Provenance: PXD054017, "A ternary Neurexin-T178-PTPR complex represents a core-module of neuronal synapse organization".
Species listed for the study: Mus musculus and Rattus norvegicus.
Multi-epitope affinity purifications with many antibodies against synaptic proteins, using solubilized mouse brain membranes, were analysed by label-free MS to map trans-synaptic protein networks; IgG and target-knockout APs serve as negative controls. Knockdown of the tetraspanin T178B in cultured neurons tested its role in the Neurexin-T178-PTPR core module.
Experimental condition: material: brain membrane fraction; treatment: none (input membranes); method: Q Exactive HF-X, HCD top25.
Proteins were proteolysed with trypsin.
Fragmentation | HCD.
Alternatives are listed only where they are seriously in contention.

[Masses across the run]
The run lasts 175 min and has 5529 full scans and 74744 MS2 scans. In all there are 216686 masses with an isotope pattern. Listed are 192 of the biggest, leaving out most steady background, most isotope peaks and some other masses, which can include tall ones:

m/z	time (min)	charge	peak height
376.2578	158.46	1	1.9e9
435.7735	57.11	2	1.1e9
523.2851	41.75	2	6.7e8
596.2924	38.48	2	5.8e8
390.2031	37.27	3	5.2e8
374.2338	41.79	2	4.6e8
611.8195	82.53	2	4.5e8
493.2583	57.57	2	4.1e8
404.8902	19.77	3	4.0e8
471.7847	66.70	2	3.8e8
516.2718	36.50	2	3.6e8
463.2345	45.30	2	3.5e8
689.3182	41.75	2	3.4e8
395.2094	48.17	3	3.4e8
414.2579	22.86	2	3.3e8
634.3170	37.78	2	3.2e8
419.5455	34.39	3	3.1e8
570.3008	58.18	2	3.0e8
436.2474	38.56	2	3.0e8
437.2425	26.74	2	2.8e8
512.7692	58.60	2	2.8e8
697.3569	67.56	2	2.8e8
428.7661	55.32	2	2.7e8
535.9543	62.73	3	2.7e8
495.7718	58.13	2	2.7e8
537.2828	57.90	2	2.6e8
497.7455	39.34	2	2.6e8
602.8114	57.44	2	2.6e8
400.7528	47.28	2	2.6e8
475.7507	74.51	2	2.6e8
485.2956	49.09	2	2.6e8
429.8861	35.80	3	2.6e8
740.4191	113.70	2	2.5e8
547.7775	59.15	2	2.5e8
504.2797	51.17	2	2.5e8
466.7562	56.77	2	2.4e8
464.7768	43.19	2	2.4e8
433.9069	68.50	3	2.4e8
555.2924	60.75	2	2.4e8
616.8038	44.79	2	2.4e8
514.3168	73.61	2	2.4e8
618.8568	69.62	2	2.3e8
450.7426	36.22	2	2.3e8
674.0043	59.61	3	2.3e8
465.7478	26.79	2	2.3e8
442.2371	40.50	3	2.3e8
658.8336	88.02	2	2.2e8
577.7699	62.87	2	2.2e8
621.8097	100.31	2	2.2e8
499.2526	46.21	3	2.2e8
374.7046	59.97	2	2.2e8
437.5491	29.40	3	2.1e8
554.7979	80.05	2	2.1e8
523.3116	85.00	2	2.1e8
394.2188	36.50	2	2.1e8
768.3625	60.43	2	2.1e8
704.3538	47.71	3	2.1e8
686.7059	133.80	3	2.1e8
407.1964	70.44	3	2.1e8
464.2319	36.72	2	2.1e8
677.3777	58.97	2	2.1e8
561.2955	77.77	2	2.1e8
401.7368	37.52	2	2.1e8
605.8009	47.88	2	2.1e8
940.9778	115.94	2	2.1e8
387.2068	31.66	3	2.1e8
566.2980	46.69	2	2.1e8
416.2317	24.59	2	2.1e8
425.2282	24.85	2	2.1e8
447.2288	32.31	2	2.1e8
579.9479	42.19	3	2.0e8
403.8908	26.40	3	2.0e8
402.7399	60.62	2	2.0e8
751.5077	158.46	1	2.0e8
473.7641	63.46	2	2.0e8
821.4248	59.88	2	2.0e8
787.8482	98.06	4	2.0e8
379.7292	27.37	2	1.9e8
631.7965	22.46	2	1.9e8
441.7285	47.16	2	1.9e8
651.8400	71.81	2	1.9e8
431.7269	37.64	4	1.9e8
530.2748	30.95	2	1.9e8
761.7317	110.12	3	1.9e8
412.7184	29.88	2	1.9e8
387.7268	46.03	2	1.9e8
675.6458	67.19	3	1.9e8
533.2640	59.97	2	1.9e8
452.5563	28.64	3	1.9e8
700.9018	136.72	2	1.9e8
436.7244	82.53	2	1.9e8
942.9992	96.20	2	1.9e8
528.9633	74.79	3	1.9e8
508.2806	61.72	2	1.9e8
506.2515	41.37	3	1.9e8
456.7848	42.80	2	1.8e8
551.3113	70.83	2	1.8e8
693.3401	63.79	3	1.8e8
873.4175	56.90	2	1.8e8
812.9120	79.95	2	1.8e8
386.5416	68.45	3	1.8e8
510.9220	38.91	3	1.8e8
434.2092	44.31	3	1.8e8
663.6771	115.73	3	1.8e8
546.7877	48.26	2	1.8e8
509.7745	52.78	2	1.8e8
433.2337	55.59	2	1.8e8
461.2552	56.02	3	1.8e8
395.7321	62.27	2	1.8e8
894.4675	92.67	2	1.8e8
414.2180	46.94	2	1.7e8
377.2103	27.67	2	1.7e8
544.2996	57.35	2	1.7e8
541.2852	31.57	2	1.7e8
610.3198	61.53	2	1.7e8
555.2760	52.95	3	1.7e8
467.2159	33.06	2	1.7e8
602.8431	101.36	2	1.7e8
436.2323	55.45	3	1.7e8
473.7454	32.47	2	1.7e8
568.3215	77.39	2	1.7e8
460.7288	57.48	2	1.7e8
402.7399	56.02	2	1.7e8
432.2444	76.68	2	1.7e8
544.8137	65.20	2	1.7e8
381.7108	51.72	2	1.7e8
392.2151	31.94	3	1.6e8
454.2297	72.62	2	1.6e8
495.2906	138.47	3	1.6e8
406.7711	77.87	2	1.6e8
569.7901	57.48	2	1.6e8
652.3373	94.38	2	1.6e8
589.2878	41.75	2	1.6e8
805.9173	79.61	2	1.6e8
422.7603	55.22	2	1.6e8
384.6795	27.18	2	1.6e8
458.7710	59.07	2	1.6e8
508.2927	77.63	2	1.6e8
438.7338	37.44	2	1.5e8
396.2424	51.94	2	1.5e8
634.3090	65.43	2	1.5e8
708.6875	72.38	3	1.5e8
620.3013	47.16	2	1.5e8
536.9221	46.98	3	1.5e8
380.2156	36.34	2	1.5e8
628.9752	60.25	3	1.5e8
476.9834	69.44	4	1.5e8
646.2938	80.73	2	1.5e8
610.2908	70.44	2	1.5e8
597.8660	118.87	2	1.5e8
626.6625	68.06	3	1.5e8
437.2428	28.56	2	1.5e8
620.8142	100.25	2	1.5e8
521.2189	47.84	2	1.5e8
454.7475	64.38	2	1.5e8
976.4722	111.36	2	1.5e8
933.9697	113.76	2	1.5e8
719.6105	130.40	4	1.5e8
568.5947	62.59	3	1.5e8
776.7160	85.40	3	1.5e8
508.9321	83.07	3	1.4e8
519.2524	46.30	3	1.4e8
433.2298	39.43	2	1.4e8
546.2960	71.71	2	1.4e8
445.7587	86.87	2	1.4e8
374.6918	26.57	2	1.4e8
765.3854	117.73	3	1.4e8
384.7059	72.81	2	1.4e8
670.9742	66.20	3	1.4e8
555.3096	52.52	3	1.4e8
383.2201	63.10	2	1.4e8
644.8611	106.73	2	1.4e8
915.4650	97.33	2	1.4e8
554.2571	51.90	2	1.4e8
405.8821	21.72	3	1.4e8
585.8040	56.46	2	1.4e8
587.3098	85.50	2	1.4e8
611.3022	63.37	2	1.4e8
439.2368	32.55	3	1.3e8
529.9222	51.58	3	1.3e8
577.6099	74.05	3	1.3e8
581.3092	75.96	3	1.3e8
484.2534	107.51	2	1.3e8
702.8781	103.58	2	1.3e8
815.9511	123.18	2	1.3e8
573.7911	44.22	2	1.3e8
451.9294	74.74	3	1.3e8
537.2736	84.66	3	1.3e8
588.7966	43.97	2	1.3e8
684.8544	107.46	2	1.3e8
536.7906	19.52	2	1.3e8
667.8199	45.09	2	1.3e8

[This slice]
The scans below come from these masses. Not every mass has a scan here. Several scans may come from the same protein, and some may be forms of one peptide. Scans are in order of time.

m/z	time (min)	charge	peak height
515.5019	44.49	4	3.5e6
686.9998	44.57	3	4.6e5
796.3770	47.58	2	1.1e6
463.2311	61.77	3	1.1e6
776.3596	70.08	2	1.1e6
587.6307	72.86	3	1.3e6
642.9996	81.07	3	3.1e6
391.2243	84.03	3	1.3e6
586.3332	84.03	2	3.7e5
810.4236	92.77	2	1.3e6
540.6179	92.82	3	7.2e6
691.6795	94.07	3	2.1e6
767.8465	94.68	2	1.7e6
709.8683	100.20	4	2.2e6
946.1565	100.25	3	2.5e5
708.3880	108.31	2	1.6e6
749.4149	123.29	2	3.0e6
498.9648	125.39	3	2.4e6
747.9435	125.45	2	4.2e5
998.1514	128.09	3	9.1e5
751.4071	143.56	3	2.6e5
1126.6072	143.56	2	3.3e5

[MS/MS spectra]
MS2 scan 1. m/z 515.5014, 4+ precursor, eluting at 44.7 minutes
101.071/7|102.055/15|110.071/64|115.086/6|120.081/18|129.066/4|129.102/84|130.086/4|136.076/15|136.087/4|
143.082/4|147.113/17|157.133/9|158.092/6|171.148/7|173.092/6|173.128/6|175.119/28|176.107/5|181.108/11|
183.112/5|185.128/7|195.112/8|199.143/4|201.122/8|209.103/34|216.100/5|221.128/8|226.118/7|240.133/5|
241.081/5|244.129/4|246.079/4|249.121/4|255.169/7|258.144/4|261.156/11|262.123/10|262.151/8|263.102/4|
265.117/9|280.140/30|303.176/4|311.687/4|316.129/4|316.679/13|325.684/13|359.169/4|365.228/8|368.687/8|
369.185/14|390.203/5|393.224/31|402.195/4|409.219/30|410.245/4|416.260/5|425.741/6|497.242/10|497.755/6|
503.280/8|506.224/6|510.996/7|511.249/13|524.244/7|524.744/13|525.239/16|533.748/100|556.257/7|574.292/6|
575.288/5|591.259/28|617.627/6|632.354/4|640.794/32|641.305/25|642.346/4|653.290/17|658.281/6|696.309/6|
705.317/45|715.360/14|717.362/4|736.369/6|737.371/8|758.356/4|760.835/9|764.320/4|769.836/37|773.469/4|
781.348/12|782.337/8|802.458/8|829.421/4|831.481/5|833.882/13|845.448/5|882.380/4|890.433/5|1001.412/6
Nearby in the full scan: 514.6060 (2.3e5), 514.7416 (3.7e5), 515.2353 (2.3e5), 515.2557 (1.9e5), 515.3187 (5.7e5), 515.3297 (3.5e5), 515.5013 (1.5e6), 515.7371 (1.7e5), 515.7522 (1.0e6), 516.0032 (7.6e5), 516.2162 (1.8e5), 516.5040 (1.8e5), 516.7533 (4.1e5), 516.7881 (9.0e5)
Plausible peptides: {"HAALKEEVDQREEDYAR": "99%"}
Protein: Spectrin beta chain (Sptbn4, E9PX29)
Ions assigned: 101.071 = immonium Q, 102.055 = immonium E, 110.071 = immonium H, 115.086 = internal AA-CO, 136.076 = immonium Y, 143.082 = internal AA, 157.133 = internal AL-CO, 158.092 = y1-NH3, 175.119 = y1, 181.108 = a2, 185.128 = internal AL, 209.103 = b2, 240.133 = internal KE-H2O, 258.144 = internal KE, 280.140 = b3, 316.679 = b6-H2O++, 325.684 = b6++, 365.228 = a4, 390.203 = b7++, 393.224 = b4, 409.219 = y3, 510.996 = precursor-H2O++++, 511.249 = precursor-NH3++++, 524.244 = y4, 524.744 = y8-H2O++, 525.239 = y8-NH3++, 533.748 = y8++, 556.257 = y13+++, 591.259 = y9++, 617.627 = y15+++, 632.354 = b6-H2O, 640.794 = y10++, 641.305 = y16+++, 653.290 = y5, 696.309 = y11-H2O++, 705.317 = y11++, 760.835 = y12-H2O++, 764.320 = y6-H2O, 769.836 = y12++, 782.337 = y6, 833.882 = y13++, 890.433 = y14++

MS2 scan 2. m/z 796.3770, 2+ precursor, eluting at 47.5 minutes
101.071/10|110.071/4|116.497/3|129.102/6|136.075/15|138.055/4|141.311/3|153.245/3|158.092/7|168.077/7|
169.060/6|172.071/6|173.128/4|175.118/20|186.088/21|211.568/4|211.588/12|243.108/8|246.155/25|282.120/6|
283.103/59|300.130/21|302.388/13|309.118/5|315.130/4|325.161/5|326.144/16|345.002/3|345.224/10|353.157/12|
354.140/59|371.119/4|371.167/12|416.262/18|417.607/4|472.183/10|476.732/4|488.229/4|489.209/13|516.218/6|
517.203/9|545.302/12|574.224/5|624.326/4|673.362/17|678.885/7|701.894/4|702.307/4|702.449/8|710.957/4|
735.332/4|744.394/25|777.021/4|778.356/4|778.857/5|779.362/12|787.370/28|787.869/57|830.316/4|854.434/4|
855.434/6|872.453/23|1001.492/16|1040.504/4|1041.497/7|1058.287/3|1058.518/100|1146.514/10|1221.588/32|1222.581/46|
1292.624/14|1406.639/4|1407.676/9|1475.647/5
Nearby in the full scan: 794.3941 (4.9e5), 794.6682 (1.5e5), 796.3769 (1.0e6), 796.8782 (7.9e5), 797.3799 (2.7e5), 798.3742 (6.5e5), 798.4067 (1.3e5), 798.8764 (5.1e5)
Plausible peptides: {"QGNAYGEQAQEAVAR": "99%"}
Protein: Spectrin beta chain (Sptbn4, E9PX29)
Ions assigned: 101.071 = a1, 136.075 = immonium Y, 158.092 = a2, 168.077 = b2-H2O, 169.060 = b2-NH3, 172.071 = internal GN, 175.118 = y1, 186.088 = b2, 243.108 = internal GNA, 246.155 = y2, 282.120 = b3-H2O, 283.103 = b3-NH3, 300.130 = b3, 315.130 = internal GEQ, 345.224 = y3, 353.157 = b4-H2O, 354.140 = b4-NH3, 371.167 = b4, 416.262 = y4, 516.218 = b5-H2O, 517.203 = b5-NH3, 545.302 = y5, 574.224 = b6-NH3, 673.362 = y6, 744.394 = y7, 787.370 = precursor-H2O++, 787.869 = precursor-NH3++, 854.434 = y8-H2O, 855.434 = y8-NH3, 872.453 = y8, 1001.492 = y9, 1040.504 = y10-H2O, 1041.497 = y10-NH3, 1058.518 = y10, 1221.588 = y11, 1222.581 = y11 M+1, 1292.624 = y12, 1406.639 = y13

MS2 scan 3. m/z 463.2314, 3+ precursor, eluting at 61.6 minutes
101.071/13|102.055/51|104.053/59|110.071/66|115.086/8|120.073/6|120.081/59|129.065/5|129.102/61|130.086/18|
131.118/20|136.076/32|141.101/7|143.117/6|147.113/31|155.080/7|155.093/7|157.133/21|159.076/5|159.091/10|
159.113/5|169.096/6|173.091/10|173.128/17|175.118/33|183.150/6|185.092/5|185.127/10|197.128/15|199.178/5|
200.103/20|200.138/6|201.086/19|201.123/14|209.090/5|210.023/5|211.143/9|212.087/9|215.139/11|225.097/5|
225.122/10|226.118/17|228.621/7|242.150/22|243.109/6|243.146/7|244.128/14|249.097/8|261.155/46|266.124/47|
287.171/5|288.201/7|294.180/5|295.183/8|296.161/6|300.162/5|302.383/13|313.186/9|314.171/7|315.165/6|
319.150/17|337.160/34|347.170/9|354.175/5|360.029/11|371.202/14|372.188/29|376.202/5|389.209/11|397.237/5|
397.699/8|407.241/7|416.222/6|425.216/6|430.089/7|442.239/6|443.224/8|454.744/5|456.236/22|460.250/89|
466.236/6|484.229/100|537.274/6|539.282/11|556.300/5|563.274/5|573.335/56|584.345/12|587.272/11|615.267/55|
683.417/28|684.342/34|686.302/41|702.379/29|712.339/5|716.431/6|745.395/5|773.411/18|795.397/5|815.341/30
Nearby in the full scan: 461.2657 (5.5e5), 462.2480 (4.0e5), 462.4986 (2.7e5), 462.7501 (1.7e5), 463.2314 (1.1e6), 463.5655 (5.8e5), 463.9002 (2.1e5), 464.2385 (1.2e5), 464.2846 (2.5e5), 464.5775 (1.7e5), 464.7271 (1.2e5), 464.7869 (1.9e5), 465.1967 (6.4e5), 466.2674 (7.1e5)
Plausible peptides: {"HQAFMAELAQNK": "99%"}
Protein: Spectrin beta chain (Sptbn4, E9PX29)
Ions assigned: 101.071 = immonium Q, 102.055 = immonium E, 104.053 = immonium M, 110.071 = immonium H, 120.081 = immonium F, 129.102 = y1-H2O, 130.086 = y1-NH3, 147.113 = y1, 157.133 = internal LA-CO, 173.091 = internal AE-CO, 185.127 = internal LA, 200.103 = internal QA, 201.086 = internal AE, 243.109 = internal QN, 243.146 = y2-H2O, 244.128 = y2-NH3, 249.097 = b2-NH3, 261.155 = y2, 266.124 = b2, 287.171 = y5++, 296.161 = internal AEL-H2O, 313.186 = internal LAQ, 314.171 = internal AEL, 319.150 = b3-H2O, 337.160 = b3, 347.170 = internal QAF, 371.202 = y3-H2O, 372.188 = y3-NH3, 389.209 = y3, 442.239 = y4-H2O, 443.224 = y4-NH3, 456.236 = a4, 460.250 = y4, 484.229 = b4, 556.300 = y5-NH3, 573.335 = y5, 587.272 = a5, 615.267 = b5, 686.302 = b6, 702.379 = y6, 773.411 = y7, 815.341 = b7

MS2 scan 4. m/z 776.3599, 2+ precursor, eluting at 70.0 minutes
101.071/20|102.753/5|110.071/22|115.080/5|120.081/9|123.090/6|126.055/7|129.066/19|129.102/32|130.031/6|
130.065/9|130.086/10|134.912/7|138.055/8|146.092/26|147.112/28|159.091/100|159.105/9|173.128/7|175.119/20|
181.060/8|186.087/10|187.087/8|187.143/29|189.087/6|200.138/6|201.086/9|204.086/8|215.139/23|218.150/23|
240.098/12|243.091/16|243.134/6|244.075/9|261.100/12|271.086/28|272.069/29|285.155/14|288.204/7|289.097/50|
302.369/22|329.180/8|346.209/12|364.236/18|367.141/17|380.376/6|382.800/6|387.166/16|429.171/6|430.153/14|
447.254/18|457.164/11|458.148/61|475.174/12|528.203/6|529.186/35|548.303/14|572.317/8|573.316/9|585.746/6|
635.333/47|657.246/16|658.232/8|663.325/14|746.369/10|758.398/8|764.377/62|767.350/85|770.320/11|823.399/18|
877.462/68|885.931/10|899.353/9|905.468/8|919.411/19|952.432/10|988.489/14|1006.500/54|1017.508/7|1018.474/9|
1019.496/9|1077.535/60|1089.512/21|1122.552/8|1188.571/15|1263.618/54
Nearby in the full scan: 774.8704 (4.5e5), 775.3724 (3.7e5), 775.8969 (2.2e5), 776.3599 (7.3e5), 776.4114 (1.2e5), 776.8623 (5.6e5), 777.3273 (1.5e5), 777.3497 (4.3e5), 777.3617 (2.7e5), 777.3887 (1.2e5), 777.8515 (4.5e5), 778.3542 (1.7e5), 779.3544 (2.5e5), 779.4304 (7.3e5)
Plausible peptides: {"QC[+57.0215]WAELESTTQAK": "99%"}
Protein: Spectrin beta chain (Sptbn4, E9PX29)
Ions assigned: 101.071 = a1, 129.102 = y1-H2O, 130.086 = y1-NH3, 147.112 = y1, 159.091 = immonium W, 189.087 = internal ST, 200.138 = y2-H2O, 201.086 = internal AE, 215.139 = internal EL-CO, 218.150 = y2, 243.134 = internal EL, 261.100 = a2, 271.086 = b2-H2O, 272.069 = b2-NH3, 289.097 = b2, 329.180 = y3-NH3, 346.209 = y3, 387.166 = internal WAE, 447.254 = y4, 457.164 = b3-H2O, 458.148 = b3-NH3, 475.174 = b3, 528.203 = b4-H2O, 529.186 = b4-NH3, 548.303 = y5, 635.333 = y6, 657.246 = b5-H2O, 658.232 = b5-NH3, 746.369 = y7-H2O, 764.377 = y7, 767.350 = precursor-H2O++, 770.320 = b6-H2O, 877.462 = y8, 988.489 = y9-H2O, 1006.500 = y9, 1077.535 = y10, 1263.618 = y11

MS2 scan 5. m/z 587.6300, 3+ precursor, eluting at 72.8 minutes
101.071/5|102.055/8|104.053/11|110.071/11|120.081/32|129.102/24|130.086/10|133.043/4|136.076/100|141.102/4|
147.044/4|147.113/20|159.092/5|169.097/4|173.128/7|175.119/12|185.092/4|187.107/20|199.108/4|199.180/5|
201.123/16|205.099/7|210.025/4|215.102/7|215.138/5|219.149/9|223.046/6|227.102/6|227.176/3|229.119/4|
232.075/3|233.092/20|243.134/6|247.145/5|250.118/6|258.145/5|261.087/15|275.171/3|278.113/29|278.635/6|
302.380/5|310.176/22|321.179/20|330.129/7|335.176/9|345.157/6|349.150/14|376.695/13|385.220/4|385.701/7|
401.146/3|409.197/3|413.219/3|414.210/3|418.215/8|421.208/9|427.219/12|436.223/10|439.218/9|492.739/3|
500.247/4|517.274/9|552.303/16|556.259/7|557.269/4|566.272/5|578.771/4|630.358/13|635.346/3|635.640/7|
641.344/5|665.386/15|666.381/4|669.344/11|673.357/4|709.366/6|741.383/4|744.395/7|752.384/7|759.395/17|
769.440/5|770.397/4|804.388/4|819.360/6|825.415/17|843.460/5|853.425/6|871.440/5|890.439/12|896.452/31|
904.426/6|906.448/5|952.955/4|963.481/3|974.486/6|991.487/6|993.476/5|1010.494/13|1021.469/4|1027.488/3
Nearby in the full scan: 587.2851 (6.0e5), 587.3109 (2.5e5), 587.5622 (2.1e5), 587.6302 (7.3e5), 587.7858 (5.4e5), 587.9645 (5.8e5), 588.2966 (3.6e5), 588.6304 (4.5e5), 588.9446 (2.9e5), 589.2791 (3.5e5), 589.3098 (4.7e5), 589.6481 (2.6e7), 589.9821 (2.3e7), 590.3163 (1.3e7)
Plausible peptides: {"HRDFLTTMELNQQK": "99%"}
Protein: Spectrin beta chain (Sptbn4, E9PX29)
Ions assigned: 101.071 = immonium Q, 102.055 = immonium E, 104.053 = immonium M, 110.071 = immonium H, 120.081 = immonium F, 129.102 = y1-H2O, 130.086 = y1-NH3, 147.113 = y1, 205.099 = b3++, 258.145 = y2-NH3, 275.171 = y2, 278.635 = b4++, 335.176 = b5++, 376.695 = b6-H2O++, 385.220 = y3-H2O, 385.701 = b6++, 409.197 = b3, 427.219 = b7-H2O++, 436.223 = b7++, 492.739 = b8-H2O++, 500.247 = y4-NH3, 517.274 = y4, 556.259 = b4, 557.269 = b9-H2O++, 566.272 = b9++, 630.358 = y5, 641.344 = a5, 669.344 = b5, 741.383 = y6-H2O, 752.384 = b6-H2O, 759.395 = y6, 770.397 = b6, 853.425 = b7-H2O, 871.440 = b7, 890.439 = y7, 991.487 = y8

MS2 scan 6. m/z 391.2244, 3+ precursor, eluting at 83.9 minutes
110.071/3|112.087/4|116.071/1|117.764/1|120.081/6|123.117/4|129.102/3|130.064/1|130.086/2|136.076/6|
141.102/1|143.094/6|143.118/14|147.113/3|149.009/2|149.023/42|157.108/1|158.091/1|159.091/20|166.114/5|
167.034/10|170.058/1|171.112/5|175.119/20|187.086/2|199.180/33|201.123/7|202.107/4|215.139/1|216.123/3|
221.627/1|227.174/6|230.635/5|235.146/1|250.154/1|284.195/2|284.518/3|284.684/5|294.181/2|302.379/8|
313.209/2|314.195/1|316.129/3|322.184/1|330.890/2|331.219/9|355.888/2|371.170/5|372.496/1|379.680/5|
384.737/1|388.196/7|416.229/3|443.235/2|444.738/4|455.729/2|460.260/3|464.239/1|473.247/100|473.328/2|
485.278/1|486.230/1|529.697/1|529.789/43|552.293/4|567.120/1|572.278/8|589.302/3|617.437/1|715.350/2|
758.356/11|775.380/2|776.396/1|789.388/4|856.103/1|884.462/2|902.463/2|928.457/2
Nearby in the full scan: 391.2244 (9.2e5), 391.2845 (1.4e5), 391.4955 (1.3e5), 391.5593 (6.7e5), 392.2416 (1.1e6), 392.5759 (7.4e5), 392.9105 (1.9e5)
Plausible peptides: {"LLGLWEERR": "99%"}
Protein: Spectrin beta chain (Sptbn4, E9PX29)
Ions assigned: 112.087 = immonium R-NH3, 143.118 = internal LG-CO, 157.108 = y1-H2O, 158.091 = y1-NH3, 159.091 = immonium W, 166.114 = y2++, 171.112 = internal LG, 175.119 = y1, 199.180 = a2, 221.627 = y3-H2O++, 227.174 = b2, 230.635 = y3++, 284.195 = b3, 313.209 = y2-H2O, 314.195 = y2-NH3, 316.129 = internal WE, 331.219 = y2, 379.680 = y5-NH3++, 388.196 = y5++, 443.235 = y3-NH3, 444.738 = y6++, 460.260 = y3, 464.239 = y7-H2O++, 473.247 = y7++, 486.230 = internal GLWE, 529.789 = y8++, 572.278 = y4-NH3, 589.302 = y4, 758.356 = y5-NH3, 775.380 = y5, 776.396 = y5 M+1, 928.457 = y7-NH3

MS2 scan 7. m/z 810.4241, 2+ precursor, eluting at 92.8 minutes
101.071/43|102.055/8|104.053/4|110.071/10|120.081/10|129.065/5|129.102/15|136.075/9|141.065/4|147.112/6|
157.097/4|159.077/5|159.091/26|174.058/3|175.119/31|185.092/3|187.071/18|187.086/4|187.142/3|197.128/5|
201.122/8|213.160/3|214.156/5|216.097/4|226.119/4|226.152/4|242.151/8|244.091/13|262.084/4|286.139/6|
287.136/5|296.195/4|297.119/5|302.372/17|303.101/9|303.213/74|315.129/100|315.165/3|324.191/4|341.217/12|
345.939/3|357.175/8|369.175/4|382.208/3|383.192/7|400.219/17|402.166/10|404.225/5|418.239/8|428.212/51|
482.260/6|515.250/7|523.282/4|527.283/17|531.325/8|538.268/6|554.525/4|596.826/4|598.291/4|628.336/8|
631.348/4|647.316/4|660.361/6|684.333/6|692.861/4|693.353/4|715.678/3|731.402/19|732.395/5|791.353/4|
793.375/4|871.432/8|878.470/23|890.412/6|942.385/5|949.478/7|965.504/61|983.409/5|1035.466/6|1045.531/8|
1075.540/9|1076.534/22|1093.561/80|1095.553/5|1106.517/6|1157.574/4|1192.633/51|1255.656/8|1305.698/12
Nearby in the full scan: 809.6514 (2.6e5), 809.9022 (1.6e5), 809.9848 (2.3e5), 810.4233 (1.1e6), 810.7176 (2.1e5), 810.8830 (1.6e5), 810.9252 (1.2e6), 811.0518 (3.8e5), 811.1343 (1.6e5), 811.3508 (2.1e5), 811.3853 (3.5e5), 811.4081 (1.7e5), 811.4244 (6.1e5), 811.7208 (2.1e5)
Plausible peptides: {"ADQLVQSFAELDKR": "99%"}
Protein: Spectrin beta chain (Sptbn4, E9PX29)
Ions assigned: 101.071 = immonium Q, 102.055 = immonium E, 120.081 = immonium F, 159.077 = a2, 175.119 = y1, 187.071 = b2, 213.160 = internal LV, 214.156 = internal QL-CO, 216.097 = internal QS, 242.151 = internal QL, 244.091 = internal DQ, 287.136 = a3, 297.119 = b3-H2O, 303.213 = y2, 315.129 = b3, 315.165 = internal VQS, 341.217 = internal QLV, 357.175 = internal DQL, 400.219 = a4, 418.239 = y3, 428.212 = b4, 527.283 = b5, 531.325 = y4, 538.268 = y9-H2O++, 596.826 = y10++, 660.361 = y5, 731.402 = y6, 732.395 = y6 M+1, 871.432 = b8-H2O, 878.470 = y7, 965.504 = y8, 1075.540 = y9-H2O, 1076.534 = y9-NH3, 1093.561 = y9, 1192.633 = y10, 1305.698 = y11
Likely co-fragmented peptide: GEWC[+57.0215]GVELDEPLGKNDGAVAGTR (3+, m/z 810.72): 404.225 = y4, 631.348 = y7, 1045.531 = y11, 1255.656 = y13

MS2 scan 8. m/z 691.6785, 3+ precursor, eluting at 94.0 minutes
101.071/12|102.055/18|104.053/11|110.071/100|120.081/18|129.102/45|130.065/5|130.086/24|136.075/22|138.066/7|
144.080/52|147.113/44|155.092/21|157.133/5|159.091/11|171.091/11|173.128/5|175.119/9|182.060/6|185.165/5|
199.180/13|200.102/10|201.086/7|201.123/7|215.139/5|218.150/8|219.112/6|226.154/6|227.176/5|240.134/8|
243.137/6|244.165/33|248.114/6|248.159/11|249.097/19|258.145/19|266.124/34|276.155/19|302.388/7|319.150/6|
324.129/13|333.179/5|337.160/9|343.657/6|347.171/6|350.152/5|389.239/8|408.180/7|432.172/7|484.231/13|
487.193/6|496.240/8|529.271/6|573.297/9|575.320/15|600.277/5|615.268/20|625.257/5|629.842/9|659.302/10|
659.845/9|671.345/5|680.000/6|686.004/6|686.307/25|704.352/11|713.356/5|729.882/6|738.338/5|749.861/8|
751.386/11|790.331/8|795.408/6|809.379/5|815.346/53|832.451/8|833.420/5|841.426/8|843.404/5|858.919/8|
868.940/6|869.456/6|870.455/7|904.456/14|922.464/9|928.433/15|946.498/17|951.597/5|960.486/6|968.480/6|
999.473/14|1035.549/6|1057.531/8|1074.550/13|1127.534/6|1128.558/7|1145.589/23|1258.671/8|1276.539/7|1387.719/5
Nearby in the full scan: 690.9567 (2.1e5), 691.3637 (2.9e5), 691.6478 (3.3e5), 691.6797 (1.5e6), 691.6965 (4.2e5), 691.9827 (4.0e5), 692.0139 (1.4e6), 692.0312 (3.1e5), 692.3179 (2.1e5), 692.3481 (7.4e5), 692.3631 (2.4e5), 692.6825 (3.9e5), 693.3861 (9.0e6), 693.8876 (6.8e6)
Relative to scan 3, this peptide measures about 685.34 Da heavier. Shared peaks include that scan's b2, b3, b4, b5, b6, b7 and y1. Shifted by that mass, divided by the ion's charge: that scan's y2 to 946.498 (y7 here), y3 to 1074.550 (y8 here), y4 to 1145.589 (y9 here), y5 to 1258.671 (y10 here), y5++ to 629.842 (y10++ here).
Plausible peptides: {"HQAFMAELAQNKEWLEK": "99%"}
Protein: Spectrin beta chain (Sptbn4, E9PX29)
Ions assigned: 101.071 = immonium Q, 102.055 = immonium E, 104.053 = immonium M, 110.071 = immonium H, 120.081 = immonium F, 129.102 = y1-H2O, 130.065 = y2-NH3++, 130.086 = y1-NH3, 147.113 = y1, 159.091 = immonium W, 200.102 = internal QA, 201.086 = internal AE, 215.139 = internal EL-CO, 219.112 = internal AF, 243.137 = internal EL, 248.114 = b2-H2O, 249.097 = b2-NH3, 258.145 = y2-H2O, 266.124 = b2, 276.155 = y2, 319.150 = b3-H2O, 337.160 = b3, 343.657 = b6++, 347.171 = internal QAF, 350.152 = internal AFM, 389.239 = y3, 408.180 = b7++, 484.231 = b4, 529.271 = y8-NH3++, 573.297 = y9++, 575.320 = y4, 615.268 = b5, 629.842 = y10++, 686.004 = precursor-NH3+++, 686.307 = b6, 704.352 = y5, 729.882 = y12++, 749.861 = b13++, 795.408 = y13++, 815.346 = b7, 832.451 = y6, 868.940 = y14++, 869.456 = y14++ M+1, 904.456 = y15++, 928.433 = b8, 946.498 = y7, 968.480 = y16++, 999.473 = b9, 1057.531 = y8-NH3, 1074.550 = y8, 1127.534 = b10, 1128.558 = y9-NH3, 1145.589 = y9, 1258.671 = y10, 1387.719 = y11

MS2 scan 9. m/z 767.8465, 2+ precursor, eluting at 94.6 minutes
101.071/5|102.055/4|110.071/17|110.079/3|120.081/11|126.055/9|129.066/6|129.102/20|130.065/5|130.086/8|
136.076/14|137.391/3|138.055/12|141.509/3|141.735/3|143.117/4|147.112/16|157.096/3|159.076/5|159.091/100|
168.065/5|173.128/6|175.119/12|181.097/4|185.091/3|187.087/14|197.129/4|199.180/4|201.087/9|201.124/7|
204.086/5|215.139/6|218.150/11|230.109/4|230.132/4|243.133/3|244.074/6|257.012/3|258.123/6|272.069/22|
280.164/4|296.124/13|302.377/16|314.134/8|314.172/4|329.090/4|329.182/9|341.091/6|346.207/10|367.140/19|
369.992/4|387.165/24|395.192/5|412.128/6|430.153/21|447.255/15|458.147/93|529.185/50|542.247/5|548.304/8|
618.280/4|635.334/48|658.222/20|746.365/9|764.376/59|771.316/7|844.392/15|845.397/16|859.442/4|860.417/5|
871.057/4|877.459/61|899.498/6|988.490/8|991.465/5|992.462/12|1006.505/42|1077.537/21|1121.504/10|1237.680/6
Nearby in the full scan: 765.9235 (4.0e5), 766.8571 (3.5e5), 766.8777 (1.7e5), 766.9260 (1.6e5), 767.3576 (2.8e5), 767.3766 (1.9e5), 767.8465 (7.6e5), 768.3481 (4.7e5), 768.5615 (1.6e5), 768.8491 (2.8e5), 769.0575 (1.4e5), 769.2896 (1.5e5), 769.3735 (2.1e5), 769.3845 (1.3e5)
Against scan 4, this peptide measures about 17.03 Da lighter. Shared peaks include that scan's y3, y4, y5, y6, y7, y8, y9 and y10. Moved by the same mass: scan 4's b2 to 272.069, b3 to 458.147.
Plausible peptides: {"[-17.0265]-QC[+57.0215]WAELESTTQAK": "99%"}
Protein: Spectrin beta chain (Sptbn4, E9PX29)
Ions assigned: 101.071 = immonium Q, 102.055 = immonium E, 129.102 = y1-H2O, 130.086 = y1-NH3, 147.112 = y1, 159.091 = immonium W, 201.087 = internal AE, 201.124 = y2-NH3, 215.139 = internal EL-CO, 218.150 = y2, 230.109 = internal TQ, 230.132 = internal WA-CO, 243.133 = internal EL, 244.074 = a2, 258.123 = internal WA, 272.069 = b2, 314.172 = internal AEL, 329.182 = y3-NH3, 346.207 = y3, 387.165 = internal WAE, 430.153 = a3, 447.255 = y4, 458.147 = b3, 529.185 = b4, 548.304 = y5, 635.334 = y6, 658.222 = b5, 746.365 = y7-H2O, 764.376 = y7, 771.316 = b6, 859.442 = y8-H2O, 877.459 = y8, 988.490 = y9-H2O, 1006.505 = y9, 1077.537 = y10

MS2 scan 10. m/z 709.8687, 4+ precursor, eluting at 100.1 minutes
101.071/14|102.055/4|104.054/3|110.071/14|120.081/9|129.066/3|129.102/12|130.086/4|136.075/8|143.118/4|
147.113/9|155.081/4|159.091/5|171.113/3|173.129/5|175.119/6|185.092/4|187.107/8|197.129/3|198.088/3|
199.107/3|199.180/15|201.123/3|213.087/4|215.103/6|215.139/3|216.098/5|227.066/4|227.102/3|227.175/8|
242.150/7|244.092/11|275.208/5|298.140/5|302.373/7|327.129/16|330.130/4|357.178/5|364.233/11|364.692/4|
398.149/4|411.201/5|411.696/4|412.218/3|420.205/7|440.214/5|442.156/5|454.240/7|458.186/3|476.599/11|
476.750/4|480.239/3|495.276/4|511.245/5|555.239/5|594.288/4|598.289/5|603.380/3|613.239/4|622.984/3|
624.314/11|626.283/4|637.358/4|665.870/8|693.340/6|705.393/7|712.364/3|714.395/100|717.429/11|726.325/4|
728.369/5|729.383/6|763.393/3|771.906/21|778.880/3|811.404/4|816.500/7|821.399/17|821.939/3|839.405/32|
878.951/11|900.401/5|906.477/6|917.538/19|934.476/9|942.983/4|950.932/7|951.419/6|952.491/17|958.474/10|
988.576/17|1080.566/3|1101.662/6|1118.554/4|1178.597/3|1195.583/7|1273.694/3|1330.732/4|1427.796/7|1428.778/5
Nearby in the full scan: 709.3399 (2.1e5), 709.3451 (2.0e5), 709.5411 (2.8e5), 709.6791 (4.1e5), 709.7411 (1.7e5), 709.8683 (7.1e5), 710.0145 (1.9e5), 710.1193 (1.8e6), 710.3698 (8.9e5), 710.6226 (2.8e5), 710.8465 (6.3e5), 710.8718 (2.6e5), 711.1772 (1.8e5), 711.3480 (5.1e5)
Plausible peptides: {"LLHMESQLQDVDPGGDLATVNSQLKK": "99%"}
Protein: Spectrin beta chain (Sptbn4, E9PX29)
Ions assigned: 101.071 = immonium Q, 102.055 = immonium E, 104.054 = immonium M, 110.071 = immonium H, 129.102 = y1-H2O, 130.086 = y1-NH3, 147.113 = y1, 155.081 = internal PG, 173.129 = internal TV-CO, 185.092 = internal DP-CO, 187.107 = internal DV-CO, 198.088 = internal SQ-H2O, 199.180 = a2, 201.123 = internal TV, 213.087 = internal DP, 215.103 = internal DV, 216.098 = internal SQ, 227.175 = b2, 242.150 = internal QL, 244.092 = internal QD, 275.208 = y2, 327.129 = internal DPGG, 330.130 = internal DVD, 357.178 = internal LQD, 364.233 = b3, 398.149 = internal HME, 411.201 = b7-H2O++, 411.696 = b7-NH3++, 420.205 = b7++, 440.214 = internal PGGDL, 458.186 = internal QDVD, 476.599 = y14+++, 476.750 = b8++, 495.276 = b4, 511.245 = internal PGGDLA, 598.289 = b10++, 603.380 = y5, 624.314 = b5, 637.358 = y12++, 665.870 = y13++, 693.340 = b6-H2O, 714.395 = y14++, 717.429 = y6, 763.393 = y15-NH3++, 771.906 = y15++, 811.404 = a7, 816.500 = y7, 821.399 = b7-H2O, 839.405 = b7, 878.951 = y17++, 917.538 = y8, 934.476 = b8-H2O, 942.983 = y18++, 952.491 = b8, 988.576 = y9, 1080.566 = b9, 1101.662 = y10, 1195.583 = b10, 1273.694 = y12, 1330.732 = y13, 1427.796 = y14, 1428.778 = y14 M+1

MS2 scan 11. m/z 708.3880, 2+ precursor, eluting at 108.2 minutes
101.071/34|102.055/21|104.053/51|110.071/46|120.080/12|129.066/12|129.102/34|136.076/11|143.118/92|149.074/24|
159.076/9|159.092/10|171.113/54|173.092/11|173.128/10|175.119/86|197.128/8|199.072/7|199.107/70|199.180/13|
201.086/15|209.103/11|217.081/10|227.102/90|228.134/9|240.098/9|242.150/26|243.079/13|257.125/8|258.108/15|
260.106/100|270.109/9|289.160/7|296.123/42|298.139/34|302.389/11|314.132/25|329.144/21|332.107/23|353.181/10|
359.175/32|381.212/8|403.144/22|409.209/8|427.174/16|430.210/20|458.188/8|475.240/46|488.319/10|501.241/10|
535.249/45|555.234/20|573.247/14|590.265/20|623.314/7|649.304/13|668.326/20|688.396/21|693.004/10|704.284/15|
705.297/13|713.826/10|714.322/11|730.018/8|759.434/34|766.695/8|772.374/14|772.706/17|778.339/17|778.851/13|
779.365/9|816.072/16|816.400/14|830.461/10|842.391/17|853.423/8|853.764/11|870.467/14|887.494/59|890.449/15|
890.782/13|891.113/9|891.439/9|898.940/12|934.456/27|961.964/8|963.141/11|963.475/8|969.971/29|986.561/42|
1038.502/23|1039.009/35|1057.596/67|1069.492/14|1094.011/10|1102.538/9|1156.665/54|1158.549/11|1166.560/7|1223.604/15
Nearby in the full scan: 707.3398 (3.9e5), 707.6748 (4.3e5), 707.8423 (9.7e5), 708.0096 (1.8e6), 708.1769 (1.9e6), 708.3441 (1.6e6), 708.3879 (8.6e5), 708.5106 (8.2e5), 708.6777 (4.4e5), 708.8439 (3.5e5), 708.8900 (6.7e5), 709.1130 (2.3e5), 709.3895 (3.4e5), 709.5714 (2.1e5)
Plausible peptides: {"MQVAVQAAESLLR": "99%"}
Protein: Spectrin beta chain (Sptbn4, E9PX29)
Ions assigned: 101.071 = immonium Q, 102.055 = immonium E, 104.053 = immonium M, 175.119 = y1, 243.079 = b2-NH3, 260.106 = b2, 359.175 = b3, 430.210 = b4, 488.319 = y4, 688.396 = y6, 759.434 = y7, 870.467 = y8-NH3, 887.494 = y8, 986.561 = y9, 1057.596 = y10, 1156.665 = y11

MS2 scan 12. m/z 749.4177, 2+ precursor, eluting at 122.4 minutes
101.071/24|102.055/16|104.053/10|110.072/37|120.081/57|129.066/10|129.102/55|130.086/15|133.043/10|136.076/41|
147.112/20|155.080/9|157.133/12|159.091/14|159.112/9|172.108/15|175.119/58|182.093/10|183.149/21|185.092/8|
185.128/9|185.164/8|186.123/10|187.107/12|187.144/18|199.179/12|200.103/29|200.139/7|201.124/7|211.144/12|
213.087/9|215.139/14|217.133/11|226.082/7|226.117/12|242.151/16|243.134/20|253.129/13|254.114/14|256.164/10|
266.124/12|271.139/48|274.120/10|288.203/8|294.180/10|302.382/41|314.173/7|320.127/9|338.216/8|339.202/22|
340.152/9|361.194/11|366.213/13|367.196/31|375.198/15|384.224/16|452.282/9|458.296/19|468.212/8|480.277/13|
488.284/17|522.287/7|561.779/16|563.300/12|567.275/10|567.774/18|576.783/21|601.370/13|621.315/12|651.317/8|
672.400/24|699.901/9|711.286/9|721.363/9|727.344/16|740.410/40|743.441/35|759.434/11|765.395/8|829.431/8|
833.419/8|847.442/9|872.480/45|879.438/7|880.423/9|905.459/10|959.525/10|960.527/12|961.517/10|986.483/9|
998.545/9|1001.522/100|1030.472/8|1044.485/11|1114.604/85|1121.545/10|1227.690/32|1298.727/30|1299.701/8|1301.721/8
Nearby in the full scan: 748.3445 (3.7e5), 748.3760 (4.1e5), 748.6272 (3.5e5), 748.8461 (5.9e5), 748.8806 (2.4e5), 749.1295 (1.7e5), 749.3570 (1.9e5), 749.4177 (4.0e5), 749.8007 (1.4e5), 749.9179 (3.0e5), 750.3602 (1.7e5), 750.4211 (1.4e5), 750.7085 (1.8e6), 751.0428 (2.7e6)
Plausible peptides: {"QAALLEEAALLAER": "99%"}
Protein: Spectrin beta chain (Sptbn4, E9PX29)
Ions assigned: 101.071 = a1, 102.055 = immonium E, 157.133 = internal AL-CO, 172.108 = a2, 175.119 = y1, 182.093 = b2-H2O, 185.128 = internal AL, 200.103 = b2, 215.139 = internal LE-CO, 243.134 = internal LE, 253.129 = b3-H2O, 254.114 = b3-NH3, 256.164 = internal AAL, 271.139 = b3, 314.173 = internal LAE, 366.213 = b4-H2O, 367.196 = b4-NH3, 375.198 = y3, 384.224 = b4, 480.277 = b5-NH3, 488.284 = y4, 601.370 = y5, 672.400 = y6, 740.410 = precursor-H2O++, 743.441 = y7, 872.480 = y8, 1001.522 = y9, 1114.604 = y10, 1227.690 = y11, 1298.727 = y12
Likely co-fragmented peptide: GAPRPPPSSPPLSIMGLMPLTK (3+, m/z 748.75): 129.066 = b2, 147.112 = y1, 226.117 = b3, 458.296 = y4, 759.434 = y7, 847.442 = b9

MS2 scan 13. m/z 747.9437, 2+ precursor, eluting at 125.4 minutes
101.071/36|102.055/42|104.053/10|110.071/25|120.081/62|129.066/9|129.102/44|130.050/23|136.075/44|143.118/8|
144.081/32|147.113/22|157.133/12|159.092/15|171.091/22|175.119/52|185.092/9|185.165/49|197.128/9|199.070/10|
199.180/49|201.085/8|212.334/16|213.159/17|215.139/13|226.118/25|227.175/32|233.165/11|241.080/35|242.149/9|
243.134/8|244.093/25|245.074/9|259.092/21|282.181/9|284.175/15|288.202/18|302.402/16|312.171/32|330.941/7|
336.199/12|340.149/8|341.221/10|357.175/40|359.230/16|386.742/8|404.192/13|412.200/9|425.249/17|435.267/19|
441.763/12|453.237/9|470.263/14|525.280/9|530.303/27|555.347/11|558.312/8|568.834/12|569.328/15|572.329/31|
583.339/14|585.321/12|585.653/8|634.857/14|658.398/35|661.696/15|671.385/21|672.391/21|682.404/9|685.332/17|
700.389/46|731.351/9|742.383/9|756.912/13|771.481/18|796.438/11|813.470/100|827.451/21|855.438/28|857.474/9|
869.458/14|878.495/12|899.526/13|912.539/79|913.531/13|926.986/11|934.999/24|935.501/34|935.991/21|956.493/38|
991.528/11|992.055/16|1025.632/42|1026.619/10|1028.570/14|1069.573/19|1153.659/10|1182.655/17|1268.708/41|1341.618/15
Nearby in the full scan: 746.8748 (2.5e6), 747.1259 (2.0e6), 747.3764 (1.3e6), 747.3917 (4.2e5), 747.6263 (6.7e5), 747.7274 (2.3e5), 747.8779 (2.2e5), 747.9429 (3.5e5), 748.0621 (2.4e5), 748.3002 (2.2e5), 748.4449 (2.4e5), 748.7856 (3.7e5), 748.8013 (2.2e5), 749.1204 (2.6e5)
Plausible peptides: {"LLDQLVLQHFLR": "99%"}
Protein: Spectrin beta chain (Sptbn4, E9PX29)
Ions assigned: 101.071 = immonium Q, 110.071 = immonium H, 120.081 = immonium F, 175.119 = y1, 199.180 = a2, 227.175 = b2, 288.202 = y2, 341.221 = internal QLV, 357.175 = internal LDQ, 435.267 = y3, 453.237 = b4-NH3, 470.263 = b4, 555.347 = a5, 568.834 = y9-NH3++, 569.328 = y9-NH3++ M+1, 572.329 = y4, 583.339 = b5, 634.857 = y10++, 682.404 = b6, 700.389 = y5, 796.438 = y6-NH3, 813.470 = y6, 912.539 = y7, 913.531 = y7 M+1, 1025.632 = y8, 1026.619 = y8 M+1, 1153.659 = y9, 1268.708 = y10

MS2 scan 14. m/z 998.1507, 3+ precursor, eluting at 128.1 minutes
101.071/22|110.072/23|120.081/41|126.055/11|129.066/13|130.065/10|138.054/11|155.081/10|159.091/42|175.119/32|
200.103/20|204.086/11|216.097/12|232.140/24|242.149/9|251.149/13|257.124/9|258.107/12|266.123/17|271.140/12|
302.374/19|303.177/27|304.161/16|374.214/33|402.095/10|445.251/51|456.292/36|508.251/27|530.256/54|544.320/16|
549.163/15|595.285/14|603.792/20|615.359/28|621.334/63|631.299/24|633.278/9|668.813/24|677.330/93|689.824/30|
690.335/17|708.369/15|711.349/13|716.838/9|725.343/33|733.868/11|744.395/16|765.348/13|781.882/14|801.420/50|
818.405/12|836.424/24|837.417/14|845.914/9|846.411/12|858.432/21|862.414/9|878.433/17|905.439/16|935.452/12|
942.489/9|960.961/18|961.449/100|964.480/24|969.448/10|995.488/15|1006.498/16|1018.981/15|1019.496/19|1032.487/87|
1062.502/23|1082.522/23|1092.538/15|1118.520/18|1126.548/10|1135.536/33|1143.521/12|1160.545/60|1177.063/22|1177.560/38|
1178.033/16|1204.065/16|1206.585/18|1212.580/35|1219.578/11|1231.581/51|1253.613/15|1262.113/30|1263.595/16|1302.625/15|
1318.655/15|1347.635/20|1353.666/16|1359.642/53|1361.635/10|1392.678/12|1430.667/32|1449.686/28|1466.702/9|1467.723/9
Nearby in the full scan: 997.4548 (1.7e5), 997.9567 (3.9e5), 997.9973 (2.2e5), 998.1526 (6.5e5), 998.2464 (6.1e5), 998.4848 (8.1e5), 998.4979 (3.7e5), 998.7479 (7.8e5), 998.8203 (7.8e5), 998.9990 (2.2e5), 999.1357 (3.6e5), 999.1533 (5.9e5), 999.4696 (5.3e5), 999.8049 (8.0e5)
Plausible peptides: {"LHQGAEELGAEWGALAGAAQAC[+57.0215]GEAVAAAGR": "99%"}
Protein: Spectrin beta chain (Sptbn4, E9PX29)
Ions assigned: 101.071 = immonium Q, 110.072 = immonium H, 129.066 = internal GA, 159.091 = immonium W, 175.119 = y1, 200.103 = internal AQ, 232.140 = y2, 242.149 = internal LGA, 251.149 = b2, 257.124 = internal QGA, 258.107 = internal GAE, 271.140 = internal AAQ, 303.177 = y3, 374.214 = y4, 445.251 = y5, 544.320 = y6, 615.359 = y7, 689.824 = b13++, 690.335 = b13++ M+1, 725.343 = b14++, 744.395 = y8, 765.348 = b7, 781.882 = b15++, 801.420 = y9, 845.914 = b17++, 846.411 = b17++ M+1, 878.433 = b8, 935.452 = b9, 961.449 = y10, 1006.498 = b10, 1032.487 = y11, 1118.520 = b11-NH3, 1135.536 = b11, 1143.521 = y12-NH3, 1160.545 = y12, 1231.581 = y13, 1302.625 = y14, 1359.642 = y15, 1430.667 = y16, 1449.686 = b14
Likely co-fragmented peptide: HQELLSQQQNFIVATQSVQSFLDQHSHNLTPEER (4+, m/z 998.00): 266.123 = b2, 304.161 = y2, 508.251 = b4, 530.256 = y4, 621.334 = b5, 631.299 = y5, 708.369 = b6, 836.424 = b7, 858.432 = y7, 964.480 = b8, 995.488 = y8, 1082.522 = y9, 1092.538 = b9, 1206.585 = b10, 1219.578 = y10, 1347.635 = y11, 1353.666 = b11

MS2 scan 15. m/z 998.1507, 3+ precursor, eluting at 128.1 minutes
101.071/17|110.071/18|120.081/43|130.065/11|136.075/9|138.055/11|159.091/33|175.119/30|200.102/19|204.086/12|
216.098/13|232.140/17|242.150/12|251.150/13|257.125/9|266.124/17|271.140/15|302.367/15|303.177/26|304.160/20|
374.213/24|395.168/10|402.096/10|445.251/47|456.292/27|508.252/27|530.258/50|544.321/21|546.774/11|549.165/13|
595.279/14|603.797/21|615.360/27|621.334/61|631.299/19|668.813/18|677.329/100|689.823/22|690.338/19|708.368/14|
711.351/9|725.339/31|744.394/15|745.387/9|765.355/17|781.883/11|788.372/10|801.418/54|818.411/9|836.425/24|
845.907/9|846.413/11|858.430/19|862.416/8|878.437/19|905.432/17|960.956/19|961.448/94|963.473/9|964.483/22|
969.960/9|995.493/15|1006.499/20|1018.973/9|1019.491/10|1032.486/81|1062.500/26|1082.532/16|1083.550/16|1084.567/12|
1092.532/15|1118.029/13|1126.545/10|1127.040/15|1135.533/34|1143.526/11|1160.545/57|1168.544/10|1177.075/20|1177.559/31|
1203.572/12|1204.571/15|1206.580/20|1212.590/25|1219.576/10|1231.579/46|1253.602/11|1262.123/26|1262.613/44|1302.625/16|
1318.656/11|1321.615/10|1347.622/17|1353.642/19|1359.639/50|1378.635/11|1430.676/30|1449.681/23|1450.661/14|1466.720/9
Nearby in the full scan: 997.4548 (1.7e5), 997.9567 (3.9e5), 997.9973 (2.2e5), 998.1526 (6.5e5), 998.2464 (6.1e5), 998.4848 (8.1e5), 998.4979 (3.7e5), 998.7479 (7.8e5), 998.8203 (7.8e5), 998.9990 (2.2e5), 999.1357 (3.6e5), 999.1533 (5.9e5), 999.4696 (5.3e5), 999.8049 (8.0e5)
The same precursor as scan 14 and at about the same time. The peaks in common include that scan's y9, y10, y11, y12, y13, y14, y15 and y16.
Plausible peptides: {"LHQGAEELGAEWGALAGAAQAC[+57.0215]GEAVAAAGR": "99%"}
Protein: Spectrin beta chain (Sptbn4, E9PX29)
Ions assigned: 101.071 = immonium Q, 110.071 = immonium H, 159.091 = immonium W, 175.119 = y1, 200.102 = internal AQ, 232.140 = y2, 242.150 = internal LGA, 251.150 = b2, 257.125 = internal QGA, 271.140 = internal AAQ, 303.177 = y3, 374.213 = y4, 445.251 = y5, 544.321 = y6, 615.360 = y7, 689.823 = b13++, 725.339 = b14++, 744.394 = y8, 745.387 = y8 M+1, 765.355 = b7, 781.883 = b15++, 801.418 = y9, 836.425 = y19++, 845.907 = b17++, 846.413 = b17++ M+1, 878.437 = b8, 961.448 = y10, 1006.499 = b10, 1032.486 = y11, 1135.533 = b11, 1143.526 = y12-NH3, 1160.545 = y12, 1231.579 = y13, 1302.625 = y14, 1321.615 = b12, 1359.639 = y15, 1378.635 = b13, 1430.676 = y16, 1449.681 = b14, 1450.661 = b14 M+1
Likely co-fragmented peptide: HQELLSQQQNFIVATQSVQSFLDQHSHNLTPEER (4+, m/z 998.00): 266.124 = b2, 304.160 = y2, 395.168 = b3, 508.252 = b4, 530.258 = y4, 621.334 = b5, 631.299 = y5, 708.368 = b6, 858.430 = y7, 964.483 = b8, 995.493 = y8, 1082.532 = y9, 1092.532 = b9, 1206.580 = b10, 1219.576 = y10, 1347.622 = y11, 1353.642 = b11, 1466.720 = b12

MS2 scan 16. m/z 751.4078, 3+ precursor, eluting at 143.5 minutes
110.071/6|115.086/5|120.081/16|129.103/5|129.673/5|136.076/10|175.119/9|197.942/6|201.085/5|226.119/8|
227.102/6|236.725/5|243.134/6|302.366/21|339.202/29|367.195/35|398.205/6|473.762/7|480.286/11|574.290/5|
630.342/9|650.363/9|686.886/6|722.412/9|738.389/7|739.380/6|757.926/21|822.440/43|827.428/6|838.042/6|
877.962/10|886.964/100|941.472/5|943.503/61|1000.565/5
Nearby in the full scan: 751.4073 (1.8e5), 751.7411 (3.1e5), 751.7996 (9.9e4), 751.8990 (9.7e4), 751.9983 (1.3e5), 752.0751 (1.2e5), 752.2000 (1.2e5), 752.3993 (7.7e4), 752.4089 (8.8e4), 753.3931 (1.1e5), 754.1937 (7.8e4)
Plausible peptides: {"[-17.0265]-QAALLEEAALLAERFPAQATR": "90%"}
Protein: Spectrin beta chain (Sptbn4, E9PX29)
Ions assigned: 120.081 = immonium F, 175.119 = y1, 201.085 = internal EA, 226.119 = a3, 243.134 = internal LE, 339.202 = a4, 367.195 = b4, 473.762 = y8++, 480.286 = b5, 630.342 = y11++, 686.886 = y12++, 722.412 = y13++, 757.926 = y14++, 822.440 = y15++, 877.962 = y16-H2O++, 886.964 = y16++, 943.503 = y17++

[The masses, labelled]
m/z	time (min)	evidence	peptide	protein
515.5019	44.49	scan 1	HAALKEEVDQREEDYAR	Sptbn4
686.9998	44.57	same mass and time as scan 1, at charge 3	HAALKEEVDQREEDYAR	Sptbn4
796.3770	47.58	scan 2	QGNAYGEQAQEAVAR	Sptbn4
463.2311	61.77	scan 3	HQAFMAELAQNK	Sptbn4
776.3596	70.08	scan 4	QC[+57.0215]WAELESTTQAK	Sptbn4
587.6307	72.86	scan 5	HRDFLTTMELNQQK	Sptbn4
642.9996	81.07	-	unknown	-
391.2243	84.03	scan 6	LLGLWEERR	Sptbn4
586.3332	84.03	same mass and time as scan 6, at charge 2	LLGLWEERR	Sptbn4
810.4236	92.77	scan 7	ADQLVQSFAELDKR	Sptbn4
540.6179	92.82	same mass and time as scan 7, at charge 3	ADQLVQSFAELDKR	Sptbn4
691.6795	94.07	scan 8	HQAFMAELAQNKEWLEK	Sptbn4
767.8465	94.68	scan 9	[-17.0265]-QC[+57.0215]WAELESTTQAK	Sptbn4
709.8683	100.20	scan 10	LLHMESQLQDVDPGGDLATVNSQLKK	Sptbn4
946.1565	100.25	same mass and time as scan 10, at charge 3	LLHMESQLQDVDPGGDLATVNSQLKK	Sptbn4
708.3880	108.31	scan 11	MQVAVQAAESLLR	Sptbn4
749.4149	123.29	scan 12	QAALLEEAALLAER	Sptbn4
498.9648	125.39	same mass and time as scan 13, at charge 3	LLDQLVLQHFLR	Sptbn4
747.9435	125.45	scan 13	LLDQLVLQHFLR	Sptbn4
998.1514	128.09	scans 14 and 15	LHQGAEELGAEWGALAGAAQAC[+57.0215]GEAVAAAGR	Sptbn4
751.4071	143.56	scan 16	[-17.0265]-QAALLEEAALLAERFPAQATR	Sptbn4
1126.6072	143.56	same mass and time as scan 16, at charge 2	[-17.0265]-QAALLEEAALLAERFPAQATR	Sptbn4

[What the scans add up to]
- Scans 1, 2, 3, 4, 5, 6, 7, 8, 9, 10, 11, 12, 13, 14, 15 and 16: 14 peptides of Spectrin beta chain (Sptbn4, E9PX29). These scans cover residues 1034-1085, 1128-1144, 1180-1188, 1237-1278, 1297-1308, 1342-1358, 1386-1398 and 1408-1447 of its 2561 residues.